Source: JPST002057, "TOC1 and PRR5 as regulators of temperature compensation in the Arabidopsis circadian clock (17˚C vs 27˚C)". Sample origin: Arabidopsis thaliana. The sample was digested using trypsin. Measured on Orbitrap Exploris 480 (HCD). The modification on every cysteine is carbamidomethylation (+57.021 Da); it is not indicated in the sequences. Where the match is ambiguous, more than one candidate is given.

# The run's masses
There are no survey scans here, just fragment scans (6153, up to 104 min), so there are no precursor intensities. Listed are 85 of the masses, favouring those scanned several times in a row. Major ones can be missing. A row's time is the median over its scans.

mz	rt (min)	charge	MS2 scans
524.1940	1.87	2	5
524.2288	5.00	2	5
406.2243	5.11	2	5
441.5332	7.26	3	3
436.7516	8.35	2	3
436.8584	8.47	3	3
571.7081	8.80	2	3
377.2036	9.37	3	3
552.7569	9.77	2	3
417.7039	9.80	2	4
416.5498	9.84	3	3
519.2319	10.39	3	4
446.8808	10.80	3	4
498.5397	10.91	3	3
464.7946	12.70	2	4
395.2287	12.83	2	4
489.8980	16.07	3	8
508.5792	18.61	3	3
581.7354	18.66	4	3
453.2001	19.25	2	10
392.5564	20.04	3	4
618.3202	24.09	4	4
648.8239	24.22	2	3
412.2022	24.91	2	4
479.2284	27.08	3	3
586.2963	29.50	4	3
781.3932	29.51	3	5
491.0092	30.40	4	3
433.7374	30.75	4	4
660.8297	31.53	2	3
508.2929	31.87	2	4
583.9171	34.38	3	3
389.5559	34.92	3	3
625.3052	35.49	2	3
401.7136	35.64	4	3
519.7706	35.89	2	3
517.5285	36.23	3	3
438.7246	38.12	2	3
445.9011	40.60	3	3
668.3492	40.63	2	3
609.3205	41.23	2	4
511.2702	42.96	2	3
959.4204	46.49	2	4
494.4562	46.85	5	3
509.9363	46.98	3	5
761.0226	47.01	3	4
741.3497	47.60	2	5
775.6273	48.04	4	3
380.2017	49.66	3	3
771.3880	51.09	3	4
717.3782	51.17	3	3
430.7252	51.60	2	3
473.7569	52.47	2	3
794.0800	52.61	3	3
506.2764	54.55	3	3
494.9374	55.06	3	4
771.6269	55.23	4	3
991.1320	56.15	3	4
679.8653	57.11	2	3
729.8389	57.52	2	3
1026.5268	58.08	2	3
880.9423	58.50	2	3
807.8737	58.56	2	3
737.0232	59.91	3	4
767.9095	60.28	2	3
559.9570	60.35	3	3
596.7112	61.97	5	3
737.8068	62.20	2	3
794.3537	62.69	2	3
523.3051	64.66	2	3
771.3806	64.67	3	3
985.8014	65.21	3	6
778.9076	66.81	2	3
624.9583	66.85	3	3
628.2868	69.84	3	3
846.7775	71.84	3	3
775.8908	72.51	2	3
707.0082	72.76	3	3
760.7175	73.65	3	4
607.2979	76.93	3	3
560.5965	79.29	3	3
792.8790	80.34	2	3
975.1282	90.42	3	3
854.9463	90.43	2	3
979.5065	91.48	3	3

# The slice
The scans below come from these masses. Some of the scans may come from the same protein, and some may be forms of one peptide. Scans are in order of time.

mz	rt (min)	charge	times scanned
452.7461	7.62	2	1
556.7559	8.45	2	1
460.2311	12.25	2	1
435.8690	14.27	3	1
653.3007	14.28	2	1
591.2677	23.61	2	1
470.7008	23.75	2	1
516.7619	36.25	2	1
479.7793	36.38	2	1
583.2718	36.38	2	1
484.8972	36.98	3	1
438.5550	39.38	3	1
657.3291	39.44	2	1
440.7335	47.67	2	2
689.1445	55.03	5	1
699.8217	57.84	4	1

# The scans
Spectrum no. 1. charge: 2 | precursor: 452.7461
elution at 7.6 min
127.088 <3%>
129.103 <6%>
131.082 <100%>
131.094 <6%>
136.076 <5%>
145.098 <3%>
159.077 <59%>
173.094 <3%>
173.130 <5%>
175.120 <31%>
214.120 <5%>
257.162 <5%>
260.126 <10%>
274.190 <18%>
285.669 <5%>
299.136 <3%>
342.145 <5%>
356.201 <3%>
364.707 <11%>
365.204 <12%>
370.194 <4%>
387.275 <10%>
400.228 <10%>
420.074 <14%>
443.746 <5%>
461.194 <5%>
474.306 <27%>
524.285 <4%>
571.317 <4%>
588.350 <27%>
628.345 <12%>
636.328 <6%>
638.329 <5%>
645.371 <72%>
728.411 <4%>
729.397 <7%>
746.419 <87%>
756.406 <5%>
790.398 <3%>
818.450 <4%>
Peptide call: SATGNSIVR
ID confidence: secure
From: Immune-associated nucleotide-binding protein 8 (IAN8, P54120)
Labelled peaks: a2 = 131.082; int(AT-CO) = 145.098; b2 = 159.077; int(AT) = 173.094; y1 = 175.120; y2-NH3 = 257.162; b3 = 260.126; y2 = 274.190; b4-H2O = 299.136; y7-H2O++ = 364.707; y7-NH3++ = 365.204; y3 = 387.275; y8-H2O++ = 400.228; prec-H2O++ = 443.746; y4 = 474.306; y5 = 588.350; y6-NH3 = 628.345; y6 = 645.371; y7-H2O = 728.411; y7-NH3 = 729.397; y7 = 746.419

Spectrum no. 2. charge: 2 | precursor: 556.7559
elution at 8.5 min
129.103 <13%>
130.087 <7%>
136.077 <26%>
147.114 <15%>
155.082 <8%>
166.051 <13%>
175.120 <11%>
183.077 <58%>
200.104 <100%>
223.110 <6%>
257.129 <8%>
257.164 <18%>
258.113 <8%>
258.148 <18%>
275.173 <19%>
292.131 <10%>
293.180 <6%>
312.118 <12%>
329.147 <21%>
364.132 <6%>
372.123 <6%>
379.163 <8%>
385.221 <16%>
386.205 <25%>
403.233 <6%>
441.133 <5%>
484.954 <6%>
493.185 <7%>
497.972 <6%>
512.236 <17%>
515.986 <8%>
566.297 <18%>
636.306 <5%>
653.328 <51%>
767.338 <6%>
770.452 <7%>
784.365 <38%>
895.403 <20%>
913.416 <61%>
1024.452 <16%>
Peptide call: AQEMSYQQK
ID confidence: secure
From: Immune-associated nucleotide-binding protein 8 (IAN8, P54120)
Labelled peaks: y1-H2O = 129.103; y1-NH3 = 130.087; imm Y = 136.077; y1 = 147.114; b2-NH3 = 183.077; b2 = 200.104; y2-H2O = 257.164; y2-NH3 = 258.148; y2 = 275.173; int(YQ) = 292.131; b3-NH3 = 312.118; b3 = 329.147; int(SYQ) = 379.163; y3-H2O = 385.221; y3-NH3 = 386.205; y3 = 403.233; y8-H2O++ = 512.236; y4 = 566.297; y5-NH3 = 636.306; y5 = 653.328; y6-NH3 = 767.338; y6 = 784.365; y7-H2O = 895.403; y7 = 913.416; y8-NH3 = 1024.452

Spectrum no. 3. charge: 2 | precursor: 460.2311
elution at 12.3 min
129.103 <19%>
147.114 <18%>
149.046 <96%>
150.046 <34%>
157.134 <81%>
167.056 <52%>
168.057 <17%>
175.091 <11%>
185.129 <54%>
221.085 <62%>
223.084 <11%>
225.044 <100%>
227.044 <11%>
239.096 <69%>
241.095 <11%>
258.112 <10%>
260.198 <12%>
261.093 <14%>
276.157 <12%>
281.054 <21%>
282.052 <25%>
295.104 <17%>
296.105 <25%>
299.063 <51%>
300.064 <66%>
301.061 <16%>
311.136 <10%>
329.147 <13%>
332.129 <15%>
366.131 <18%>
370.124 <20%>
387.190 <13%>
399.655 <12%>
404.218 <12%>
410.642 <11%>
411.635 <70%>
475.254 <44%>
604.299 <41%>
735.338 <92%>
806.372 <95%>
Peptide call: IAMEAQEK
ID confidence: secure
From: Immune-associated nucleotide-binding protein 8 (IAN8, P54120)
Labelled peaks: y1-H2O = 129.103; y1 = 147.114; a2 = 157.134; b2 = 185.129; y2 = 276.157; int(EAQ-H2O) = 311.136; int(EAQ) = 329.147; int(AME) = 332.129; y3-NH3 = 387.190; y3 = 404.218; y4 = 475.254; y5 = 604.299; y6 = 735.338; y7 = 806.372

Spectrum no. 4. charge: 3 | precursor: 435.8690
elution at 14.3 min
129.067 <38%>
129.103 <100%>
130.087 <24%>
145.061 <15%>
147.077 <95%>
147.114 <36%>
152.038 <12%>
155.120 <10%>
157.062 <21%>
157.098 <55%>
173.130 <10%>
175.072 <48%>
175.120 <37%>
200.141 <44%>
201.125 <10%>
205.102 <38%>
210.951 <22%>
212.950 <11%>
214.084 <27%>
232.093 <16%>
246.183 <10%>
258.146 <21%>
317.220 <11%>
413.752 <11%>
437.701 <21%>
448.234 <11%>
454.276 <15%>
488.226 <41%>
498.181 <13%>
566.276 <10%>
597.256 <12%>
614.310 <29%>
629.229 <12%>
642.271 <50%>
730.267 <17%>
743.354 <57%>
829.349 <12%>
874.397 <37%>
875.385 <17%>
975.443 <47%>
Peptide call: SSGVTMECHAVK
ID confidence: secure
From: Immune-associated nucleotide-binding protein 8 (IAN8, P54120)
Labelled peaks: y1-H2O = 129.103; y1-NH3 = 130.087; int(SG) = 145.061; a2 = 147.077; y1 = 147.114; b2-H2O = 157.062; int(GV) = 157.098; int(VT-CO) = 173.130; b2 = 175.072; int(VT) = 201.125; b3-H2O = 214.084; b3 = 232.093; y2 = 246.183; int(GVT) = 258.146; y3 = 317.220; y7++ = 437.701; y4 = 454.276; y8++ = 488.226; int(ECHA) = 498.181; y10++ = 566.276; y5 = 614.310; y6 = 743.354; y7 = 874.397; y8 = 975.443

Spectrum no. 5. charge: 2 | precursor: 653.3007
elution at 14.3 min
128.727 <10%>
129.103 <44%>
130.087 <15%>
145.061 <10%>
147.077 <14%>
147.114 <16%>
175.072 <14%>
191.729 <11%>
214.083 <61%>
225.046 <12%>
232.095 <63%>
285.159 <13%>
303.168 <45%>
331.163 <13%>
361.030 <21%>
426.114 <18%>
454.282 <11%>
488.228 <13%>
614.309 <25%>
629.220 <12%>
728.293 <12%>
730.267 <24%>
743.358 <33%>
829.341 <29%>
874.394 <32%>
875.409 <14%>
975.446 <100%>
Same neutral mass as scan 4, at another charge and at about the same time. Shared peaks include scan 4's b3, y1, y4, y5, y6, y7, y8 and y8++.
Peptide call: SSGVTMECHAVK
ID confidence: secure
From: Immune-associated nucleotide-binding protein 8 (IAN8, P54120)
Labelled peaks: y1-H2O = 129.103; y1-NH3 = 130.087; int(SG) = 145.061; a2 = 147.077; y1 = 147.114; b2 = 175.072; b3-H2O = 214.083; b3 = 232.095; a4 = 303.168; b4 = 331.163; y4 = 454.282; y8++ = 488.228; y5 = 614.309; y6 = 743.358; y7 = 874.394; y8 = 975.446

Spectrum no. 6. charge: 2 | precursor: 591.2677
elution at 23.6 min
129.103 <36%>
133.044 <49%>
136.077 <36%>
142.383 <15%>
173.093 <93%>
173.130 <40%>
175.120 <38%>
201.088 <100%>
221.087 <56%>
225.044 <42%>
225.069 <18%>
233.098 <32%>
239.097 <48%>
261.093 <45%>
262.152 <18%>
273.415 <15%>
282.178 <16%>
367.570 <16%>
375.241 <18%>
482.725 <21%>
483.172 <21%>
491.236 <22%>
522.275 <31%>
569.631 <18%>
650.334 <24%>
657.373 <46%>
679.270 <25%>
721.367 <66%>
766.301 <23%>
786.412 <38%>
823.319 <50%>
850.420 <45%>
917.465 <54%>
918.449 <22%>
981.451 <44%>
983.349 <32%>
Peptide call: AEMEAQM(+15.99)LSR
ID confidence: secure
From: Immune-associated nucleotide-binding protein 8 (IAN8, P54120)
Labelled peaks: a2 = 173.093; y1 = 175.120; b2 = 201.088; y2 = 262.152; y3 = 375.241; y8-NH3++ = 482.725; y8++ = 491.236; y4 = 522.275; y5 = 650.334; y6-CH4SO = 657.373; y6 = 721.367; y7-CH4SO = 786.412; y7 = 850.420; y8 = 981.451

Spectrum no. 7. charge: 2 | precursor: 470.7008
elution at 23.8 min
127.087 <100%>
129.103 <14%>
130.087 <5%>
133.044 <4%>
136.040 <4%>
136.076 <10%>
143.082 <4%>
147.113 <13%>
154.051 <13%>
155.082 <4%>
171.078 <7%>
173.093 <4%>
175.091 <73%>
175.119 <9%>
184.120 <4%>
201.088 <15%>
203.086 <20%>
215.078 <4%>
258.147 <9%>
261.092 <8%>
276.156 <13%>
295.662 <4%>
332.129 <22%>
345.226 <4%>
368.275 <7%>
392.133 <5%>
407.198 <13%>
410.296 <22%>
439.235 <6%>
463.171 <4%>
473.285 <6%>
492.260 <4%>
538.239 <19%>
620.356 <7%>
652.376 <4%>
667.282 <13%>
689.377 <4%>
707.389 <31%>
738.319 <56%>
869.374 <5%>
Peptide call: AMAEMMEK
ID confidence: secure
From: Immune-associated nucleotide-binding protein 8 (IAN8, P54120)
Labelled peaks: y1-H2O = 129.103; y1-NH3 = 130.087; y1 = 147.113; int(AE-CO) = 173.093; a2 = 175.091; int(AE) = 201.088; b2 = 203.086; y2-H2O = 258.147; int(EM) = 261.092; y2 = 276.156; int(MAE) = 332.129; int(EMM) = 392.133; y3 = 407.198; int(MAEM) = 463.171; y4 = 538.239; y5 = 667.282; y6 = 738.319

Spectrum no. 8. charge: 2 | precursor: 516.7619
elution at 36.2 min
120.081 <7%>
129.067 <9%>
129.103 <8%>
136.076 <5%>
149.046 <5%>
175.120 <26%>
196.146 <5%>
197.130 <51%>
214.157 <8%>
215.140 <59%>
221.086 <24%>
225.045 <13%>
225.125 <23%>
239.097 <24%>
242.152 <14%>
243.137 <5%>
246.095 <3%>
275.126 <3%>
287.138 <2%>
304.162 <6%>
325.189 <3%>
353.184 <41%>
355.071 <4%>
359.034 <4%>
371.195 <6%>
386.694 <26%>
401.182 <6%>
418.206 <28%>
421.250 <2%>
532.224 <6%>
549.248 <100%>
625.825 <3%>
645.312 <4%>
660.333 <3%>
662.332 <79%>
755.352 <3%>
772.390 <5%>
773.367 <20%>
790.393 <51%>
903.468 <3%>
Peptide call: ELQIMNER
ID confidence: secure
From: Immune-associated nucleotide-binding protein 8 (IAN8, P54120)
Labelled peaks: y1 = 175.120; int(LQ-CO) = 214.157; a2 = 215.140; b2-H2O = 225.125; int(LQ) = 242.152; b2 = 243.137; y4++ = 275.126; y2-NH3 = 287.138; y2 = 304.162; b3-H2O = 353.184; b3 = 371.195; y6-H2O++ = 386.694; y3-NH3 = 401.182; y3 = 418.206; y4-NH3 = 532.224; y4 = 549.248; y5-NH3 = 645.312; y5 = 662.332; y6-NH3 = 773.367; y6 = 790.393; y7 = 903.468

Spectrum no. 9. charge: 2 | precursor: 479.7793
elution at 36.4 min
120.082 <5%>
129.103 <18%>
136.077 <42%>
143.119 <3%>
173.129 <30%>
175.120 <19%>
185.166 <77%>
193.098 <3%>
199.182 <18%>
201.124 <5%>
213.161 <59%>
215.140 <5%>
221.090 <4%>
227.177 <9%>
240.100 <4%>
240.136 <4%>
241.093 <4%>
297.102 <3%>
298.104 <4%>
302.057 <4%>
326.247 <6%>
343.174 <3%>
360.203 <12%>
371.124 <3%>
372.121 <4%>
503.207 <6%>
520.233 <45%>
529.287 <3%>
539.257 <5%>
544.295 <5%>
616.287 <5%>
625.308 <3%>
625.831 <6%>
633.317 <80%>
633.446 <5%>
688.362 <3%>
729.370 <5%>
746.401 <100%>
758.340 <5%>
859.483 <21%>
Peptide call: VLILCGQR
ID confidence: secure
From: Immune-associated nucleotide-binding protein 8 (IAN8, P54120)
Labelled peaks: y1 = 175.120; a2 = 185.166; int(LI-CO) = 199.182; b2 = 213.161; int(LI) = 227.177; b3 = 326.247; y3-NH3 = 343.174; y3 = 360.203; y4-NH3 = 503.207; y4 = 520.233; y5-NH3 = 616.287; y5 = 633.317; y6-NH3 = 729.370; y6 = 746.401; y7 = 859.483

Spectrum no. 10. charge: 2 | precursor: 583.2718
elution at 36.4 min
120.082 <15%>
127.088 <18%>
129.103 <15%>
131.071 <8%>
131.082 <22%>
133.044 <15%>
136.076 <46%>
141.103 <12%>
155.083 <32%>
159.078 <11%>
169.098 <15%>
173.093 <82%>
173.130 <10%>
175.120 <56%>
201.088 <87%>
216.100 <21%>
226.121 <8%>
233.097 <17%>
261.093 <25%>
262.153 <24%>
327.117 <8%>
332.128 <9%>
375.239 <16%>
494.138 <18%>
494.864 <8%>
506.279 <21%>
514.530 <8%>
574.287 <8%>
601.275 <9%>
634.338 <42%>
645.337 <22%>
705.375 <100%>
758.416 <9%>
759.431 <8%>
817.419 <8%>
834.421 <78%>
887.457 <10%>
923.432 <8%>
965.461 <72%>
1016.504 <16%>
Relative to scan 6, this peptide measures about 15.99 Da lighter. Shared peaks include scan 6's b2, y1, y2 and y3. Moved by the same mass: scan 6's y4 to 506.279, y5 to 634.338, y6 to 705.375, y7 to 834.421, y8 to 965.461.
Peptide call: AEMEAQMLSR
ID confidence: secure
From: Immune-associated nucleotide-binding protein 8 (IAN8, P54120)
Labelled peaks: a2 = 173.093; y1 = 175.120; b2 = 201.088; int(EM-CO) = 233.097; int(EM) = 261.093; y2 = 262.153; b3 = 332.128; y3 = 375.239; y4 = 506.279; y5 = 634.338; y6 = 705.375; y7 = 834.421; y8 = 965.461

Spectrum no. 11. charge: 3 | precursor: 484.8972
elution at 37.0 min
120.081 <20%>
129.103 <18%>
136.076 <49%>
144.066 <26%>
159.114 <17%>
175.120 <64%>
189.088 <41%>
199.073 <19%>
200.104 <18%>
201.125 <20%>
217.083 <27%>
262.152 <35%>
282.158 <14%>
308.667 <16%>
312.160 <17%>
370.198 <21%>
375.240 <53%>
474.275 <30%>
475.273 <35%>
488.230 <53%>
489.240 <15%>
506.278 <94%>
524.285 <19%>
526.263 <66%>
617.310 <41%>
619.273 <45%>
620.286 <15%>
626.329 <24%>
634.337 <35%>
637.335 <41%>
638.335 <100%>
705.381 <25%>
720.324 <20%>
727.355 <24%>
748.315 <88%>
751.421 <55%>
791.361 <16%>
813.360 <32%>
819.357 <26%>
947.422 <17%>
Relative to scan 10, the neutral mass is about 287.14 Da heavier. Shared peaks include that scan's y1, y2, y3, y4, y5 and y6. Shifted by that mass: that scan's b2 to 488.230 (b4 here), b3 to 619.273 (b5 here).
Peptide call: MRAEMEAQMLSR
ID confidence: secure
From: Immune-associated nucleotide-binding protein 8 (IAN8, P54120)
Labelled peaks: y1 = 175.120; int(AQ) = 200.104; int(LS) = 201.125; y2 = 262.152; y5-H2O++ = 308.667; y3 = 375.240; b4 = 488.230; y4 = 506.278; y5-NH3 = 617.310; b5 = 619.273; y5 = 634.337; y6 = 705.381; a6 = 720.324; b6 = 748.315; a7 = 791.361; b7 = 819.357

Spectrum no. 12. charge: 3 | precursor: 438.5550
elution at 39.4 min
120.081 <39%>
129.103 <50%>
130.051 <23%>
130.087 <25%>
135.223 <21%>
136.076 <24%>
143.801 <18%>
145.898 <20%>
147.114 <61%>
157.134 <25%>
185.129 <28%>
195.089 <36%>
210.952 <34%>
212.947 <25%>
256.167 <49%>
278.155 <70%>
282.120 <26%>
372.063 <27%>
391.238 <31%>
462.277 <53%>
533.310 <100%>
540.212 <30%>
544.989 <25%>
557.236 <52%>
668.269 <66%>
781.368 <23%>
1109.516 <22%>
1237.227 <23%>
Peptide call: GHSEEQLAALMK
ID confidence: secure
From: Immune-associated nucleotide-binding protein 8 (IAN8, P54120)
Labelled peaks: y1-H2O = 129.103; y1-NH3 = 130.087; y1 = 147.114; int(LA-CO) = 157.134; int(LA) = 185.129; b2 = 195.089; int(LAA) = 256.167; y2 = 278.155; b3 = 282.120; y3 = 391.238; y4 = 462.277; y5 = 533.310; b5 = 540.212; b6 = 668.269

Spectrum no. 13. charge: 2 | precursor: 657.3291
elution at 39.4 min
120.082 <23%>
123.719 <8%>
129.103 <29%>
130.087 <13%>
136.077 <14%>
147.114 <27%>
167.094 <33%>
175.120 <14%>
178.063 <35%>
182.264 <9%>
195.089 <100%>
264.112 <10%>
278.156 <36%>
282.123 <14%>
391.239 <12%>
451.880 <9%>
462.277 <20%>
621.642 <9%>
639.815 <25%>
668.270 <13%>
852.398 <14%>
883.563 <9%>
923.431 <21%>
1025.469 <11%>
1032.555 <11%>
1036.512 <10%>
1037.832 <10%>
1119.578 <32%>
Same neutral mass as scan 12, in a different charge state and at about the same time. Recurring here: that scan's b2, b3, b6, y1, y2, y3 and y4.
Peptide call: GHSEEQLAALMK
ID confidence: secure
From: Immune-associated nucleotide-binding protein 8 (IAN8, P54120)
Labelled peaks: y1-H2O = 129.103; y1-NH3 = 130.087; y1 = 147.114; a2 = 167.094; b2 = 195.089; b3-H2O = 264.112; y2 = 278.156; b3 = 282.123; y3 = 391.239; y4 = 462.277; b6 = 668.270; b8 = 852.398; b9 = 923.431; y9 = 1032.555; b10 = 1036.512; y10 = 1119.578

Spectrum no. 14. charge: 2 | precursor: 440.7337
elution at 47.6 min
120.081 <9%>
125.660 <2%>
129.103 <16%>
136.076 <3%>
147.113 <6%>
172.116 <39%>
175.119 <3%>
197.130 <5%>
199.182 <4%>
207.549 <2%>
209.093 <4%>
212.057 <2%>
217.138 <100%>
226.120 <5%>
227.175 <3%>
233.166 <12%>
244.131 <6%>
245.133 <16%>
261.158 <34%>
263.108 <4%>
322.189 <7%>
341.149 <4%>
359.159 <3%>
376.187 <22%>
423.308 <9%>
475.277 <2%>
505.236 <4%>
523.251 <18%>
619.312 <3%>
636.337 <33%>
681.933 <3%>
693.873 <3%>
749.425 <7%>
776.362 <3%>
Peptide call: MILFDNK
ID confidence: secure
From: Immune-associated nucleotide-binding protein 8 (IAN8, P54120)
Labelled peaks: imm F = 120.081; y1-H2O = 129.103; y1 = 147.113; int(IL-CO) = 199.182; a2 = 217.138; int(IL) = 227.175; y2-NH3 = 244.131; b2 = 245.133; y2 = 261.158; y3-NH3 = 359.159; y3 = 376.187; y4-H2O = 505.236; y4 = 523.251; y5-NH3 = 619.312; y5 = 636.337; y6 = 749.425

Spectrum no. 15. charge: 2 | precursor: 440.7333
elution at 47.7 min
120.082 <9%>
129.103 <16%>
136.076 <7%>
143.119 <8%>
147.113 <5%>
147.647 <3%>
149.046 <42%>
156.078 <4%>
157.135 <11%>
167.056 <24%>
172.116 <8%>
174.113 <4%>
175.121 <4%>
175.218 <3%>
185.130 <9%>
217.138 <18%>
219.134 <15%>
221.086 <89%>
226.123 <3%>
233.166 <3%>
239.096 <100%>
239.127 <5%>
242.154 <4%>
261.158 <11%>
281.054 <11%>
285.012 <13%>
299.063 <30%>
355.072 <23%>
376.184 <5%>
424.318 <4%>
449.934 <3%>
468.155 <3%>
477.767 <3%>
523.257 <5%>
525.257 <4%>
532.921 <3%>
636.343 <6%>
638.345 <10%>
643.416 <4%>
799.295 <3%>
The same precursor as scan 14 and at about the same time. The peaks in common include scan 14's y1, y2, y3, y4 and y5.
Peptide call: MILFDNK
ID confidence: probable
From: Immune-associated nucleotide-binding protein 8 (IAN8, P54120)
Labelled peaks: imm F = 120.082; y1-H2O = 129.103; y1 = 147.113; a2 = 217.138; y2 = 261.158; y3 = 376.184; y4 = 523.257; y5 = 636.343

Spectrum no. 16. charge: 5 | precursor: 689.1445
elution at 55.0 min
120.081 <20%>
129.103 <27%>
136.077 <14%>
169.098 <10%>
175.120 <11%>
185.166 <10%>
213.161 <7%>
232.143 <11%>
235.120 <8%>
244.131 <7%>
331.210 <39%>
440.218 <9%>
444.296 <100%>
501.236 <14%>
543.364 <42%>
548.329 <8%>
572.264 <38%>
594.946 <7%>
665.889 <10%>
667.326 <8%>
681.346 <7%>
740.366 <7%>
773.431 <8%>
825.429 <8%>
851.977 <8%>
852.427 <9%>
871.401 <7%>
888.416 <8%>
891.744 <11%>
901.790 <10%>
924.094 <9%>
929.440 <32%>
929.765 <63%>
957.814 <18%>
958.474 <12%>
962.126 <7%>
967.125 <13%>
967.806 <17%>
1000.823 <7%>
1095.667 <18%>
Peptide call: KDDAAAPAEVDHKDEFSASQPHPVENIVLVGR
ID confidence: probable
From: Immune-associated nucleotide-binding protein 8 (IAN8, P54120)
Labelled peaks: imm F = 120.081; int(AP) = 169.098; y1 = 175.120; int(IV-CO) = 185.166; int(IV) = 213.161; y2 = 232.143; int(PH) = 235.120; b2 = 244.131; y3 = 331.210; int(PVEN) = 440.218; y4 = 444.296; b5 = 501.236; y5 = 543.364; y10++ = 548.329; b6 = 572.264; b8 = 740.366; y22+++ = 825.429; y16++ = 851.977; b26+++ = 929.440; b27+++ = 967.125; y10 = 1095.667

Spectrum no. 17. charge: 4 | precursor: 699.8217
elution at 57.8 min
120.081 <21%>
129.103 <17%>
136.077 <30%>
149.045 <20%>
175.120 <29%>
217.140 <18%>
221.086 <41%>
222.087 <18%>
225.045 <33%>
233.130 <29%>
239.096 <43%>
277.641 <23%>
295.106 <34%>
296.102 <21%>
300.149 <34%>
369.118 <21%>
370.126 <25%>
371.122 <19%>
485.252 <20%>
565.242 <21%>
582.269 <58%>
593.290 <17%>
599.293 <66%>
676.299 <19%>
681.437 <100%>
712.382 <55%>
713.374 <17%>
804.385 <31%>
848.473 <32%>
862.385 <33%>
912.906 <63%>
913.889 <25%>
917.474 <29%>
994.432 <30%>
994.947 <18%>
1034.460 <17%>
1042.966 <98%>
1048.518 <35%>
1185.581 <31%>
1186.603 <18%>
Peptide call: KQNNNIPYTDEMYHMIKEENER
ID confidence: secure
From: Immune-associated nucleotide-binding protein 8 (IAN8, P54120)
Labelled peaks: b2-H2O++ = 120.081; imm Y = 136.077; y1 = 175.120; b5++ = 300.149; b4 = 485.252; b5-NH3 = 582.269; y9++ = 593.290; b5 = 599.293; y5 = 676.299; b6 = 712.382; y6 = 804.385; y13++ = 862.385; y14++ = 912.906; y7 = 917.474; y15++ = 994.432; y16-NH3++ = 1034.460; y16++ = 1042.966; y8 = 1048.518; y9 = 1185.581

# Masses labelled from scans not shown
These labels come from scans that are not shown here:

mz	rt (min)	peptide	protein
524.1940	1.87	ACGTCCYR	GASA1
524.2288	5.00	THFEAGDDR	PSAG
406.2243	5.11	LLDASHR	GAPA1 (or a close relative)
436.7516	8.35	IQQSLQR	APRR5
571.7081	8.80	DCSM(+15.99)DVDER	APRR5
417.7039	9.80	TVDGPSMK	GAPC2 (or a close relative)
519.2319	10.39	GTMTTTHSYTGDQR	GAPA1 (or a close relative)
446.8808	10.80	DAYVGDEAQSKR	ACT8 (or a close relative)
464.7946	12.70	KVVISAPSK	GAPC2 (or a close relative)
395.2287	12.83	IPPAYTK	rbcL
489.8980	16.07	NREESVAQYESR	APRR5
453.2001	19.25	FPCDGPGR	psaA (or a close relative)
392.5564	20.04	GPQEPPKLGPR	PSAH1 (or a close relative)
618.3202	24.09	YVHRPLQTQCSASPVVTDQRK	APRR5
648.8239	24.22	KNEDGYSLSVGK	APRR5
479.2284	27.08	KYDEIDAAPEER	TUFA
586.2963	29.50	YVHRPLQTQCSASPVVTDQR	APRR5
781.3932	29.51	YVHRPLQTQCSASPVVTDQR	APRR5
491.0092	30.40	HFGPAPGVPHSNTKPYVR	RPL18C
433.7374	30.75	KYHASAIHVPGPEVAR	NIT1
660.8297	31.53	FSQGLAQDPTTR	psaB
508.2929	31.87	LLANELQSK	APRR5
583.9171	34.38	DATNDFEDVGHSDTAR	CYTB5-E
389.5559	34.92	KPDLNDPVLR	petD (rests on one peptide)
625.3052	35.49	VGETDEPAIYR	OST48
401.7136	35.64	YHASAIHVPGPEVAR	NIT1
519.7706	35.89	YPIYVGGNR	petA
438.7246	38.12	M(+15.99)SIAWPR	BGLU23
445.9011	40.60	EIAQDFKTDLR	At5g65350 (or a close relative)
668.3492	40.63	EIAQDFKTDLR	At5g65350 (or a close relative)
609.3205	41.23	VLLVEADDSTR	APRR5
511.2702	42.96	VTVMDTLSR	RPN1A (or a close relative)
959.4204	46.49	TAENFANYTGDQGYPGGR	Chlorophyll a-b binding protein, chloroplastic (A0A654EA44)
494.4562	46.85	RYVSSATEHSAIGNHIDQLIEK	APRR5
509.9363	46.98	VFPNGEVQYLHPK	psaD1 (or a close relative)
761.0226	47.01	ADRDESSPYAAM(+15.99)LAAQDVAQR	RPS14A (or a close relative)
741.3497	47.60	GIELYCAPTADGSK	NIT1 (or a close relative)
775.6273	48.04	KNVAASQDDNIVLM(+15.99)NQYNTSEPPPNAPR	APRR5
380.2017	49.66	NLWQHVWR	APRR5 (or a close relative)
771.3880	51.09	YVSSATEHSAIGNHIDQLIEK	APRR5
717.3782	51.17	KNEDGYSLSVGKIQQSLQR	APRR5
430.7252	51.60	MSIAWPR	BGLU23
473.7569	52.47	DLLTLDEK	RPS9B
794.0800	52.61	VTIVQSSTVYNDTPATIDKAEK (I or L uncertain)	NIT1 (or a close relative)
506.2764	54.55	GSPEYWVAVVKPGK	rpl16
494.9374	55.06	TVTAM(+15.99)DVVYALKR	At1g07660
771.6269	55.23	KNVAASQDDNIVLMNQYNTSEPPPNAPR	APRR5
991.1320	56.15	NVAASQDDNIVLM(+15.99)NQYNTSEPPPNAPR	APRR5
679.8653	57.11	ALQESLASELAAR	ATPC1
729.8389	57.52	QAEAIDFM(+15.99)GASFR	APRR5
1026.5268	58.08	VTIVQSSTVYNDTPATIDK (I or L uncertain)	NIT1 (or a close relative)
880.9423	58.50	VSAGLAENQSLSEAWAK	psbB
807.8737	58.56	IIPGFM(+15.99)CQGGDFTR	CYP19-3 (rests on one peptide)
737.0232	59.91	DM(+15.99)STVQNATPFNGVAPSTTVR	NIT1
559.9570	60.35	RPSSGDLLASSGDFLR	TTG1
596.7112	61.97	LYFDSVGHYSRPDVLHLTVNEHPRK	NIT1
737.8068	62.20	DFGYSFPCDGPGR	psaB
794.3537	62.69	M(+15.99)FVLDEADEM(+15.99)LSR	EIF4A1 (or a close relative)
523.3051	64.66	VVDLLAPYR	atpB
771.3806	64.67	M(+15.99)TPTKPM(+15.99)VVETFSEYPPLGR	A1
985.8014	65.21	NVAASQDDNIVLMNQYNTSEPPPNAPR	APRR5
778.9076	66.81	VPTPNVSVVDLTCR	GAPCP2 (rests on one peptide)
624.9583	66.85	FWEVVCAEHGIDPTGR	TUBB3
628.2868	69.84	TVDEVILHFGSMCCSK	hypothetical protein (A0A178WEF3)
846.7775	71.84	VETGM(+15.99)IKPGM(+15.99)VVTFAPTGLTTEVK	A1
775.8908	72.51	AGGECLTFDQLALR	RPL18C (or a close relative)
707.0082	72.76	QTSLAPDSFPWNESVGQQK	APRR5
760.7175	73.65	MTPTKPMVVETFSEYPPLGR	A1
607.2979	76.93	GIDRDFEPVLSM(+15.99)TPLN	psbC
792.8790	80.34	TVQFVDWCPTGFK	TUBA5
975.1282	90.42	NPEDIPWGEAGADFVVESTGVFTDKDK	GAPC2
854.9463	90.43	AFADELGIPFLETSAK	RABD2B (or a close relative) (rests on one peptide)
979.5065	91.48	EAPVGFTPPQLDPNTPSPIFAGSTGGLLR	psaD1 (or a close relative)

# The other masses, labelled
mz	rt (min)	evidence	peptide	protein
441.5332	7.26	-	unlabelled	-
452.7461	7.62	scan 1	SATGNSIVR	IAN8
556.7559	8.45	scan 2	AQEMSYQQK	IAN8
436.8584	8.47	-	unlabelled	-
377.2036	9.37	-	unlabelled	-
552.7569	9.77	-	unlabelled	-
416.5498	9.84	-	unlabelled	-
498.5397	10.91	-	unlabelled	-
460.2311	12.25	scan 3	IAMEAQEK	IAN8
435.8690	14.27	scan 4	SSGVTMECHAVK	IAN8
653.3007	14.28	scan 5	SSGVTMECHAVK	IAN8
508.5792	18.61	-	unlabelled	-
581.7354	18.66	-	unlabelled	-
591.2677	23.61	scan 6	AEMEAQM(+15.99)LSR	IAN8
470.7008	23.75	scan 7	AMAEMMEK	IAN8
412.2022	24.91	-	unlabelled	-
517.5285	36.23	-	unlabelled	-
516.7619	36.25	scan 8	ELQIMNER	IAN8
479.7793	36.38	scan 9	VLILCGQR	IAN8
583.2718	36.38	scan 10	AEMEAQMLSR	IAN8
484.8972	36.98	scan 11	MRAEMEAQMLSR	IAN8
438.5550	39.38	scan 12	GHSEEQLAALMK	IAN8
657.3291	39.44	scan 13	GHSEEQLAALMK	IAN8
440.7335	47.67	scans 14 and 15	MILFDNK	IAN8
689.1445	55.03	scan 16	KDDAAAPAEVDHKDEFSASQPHPVENIVLVGR	IAN8
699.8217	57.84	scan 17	KQNNNIPYTDEMYHMIKEENER	IAN8
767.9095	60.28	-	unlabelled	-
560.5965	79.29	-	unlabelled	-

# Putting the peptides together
- Scans 1, 2, 3, 4, 5, 6, 7, 8, 9, 10, 11, 12, 13, 14, 15, 16 and 17: 13 peptides of Immune-associated nucleotide-binding protein 8 (IAN8, P54120). These scans cover residues 19-50, 56-64, 74-85, 195-209, 232-253, 265-284, 288-295, 299-306, 314-322 and 336-347 of its 353 residues.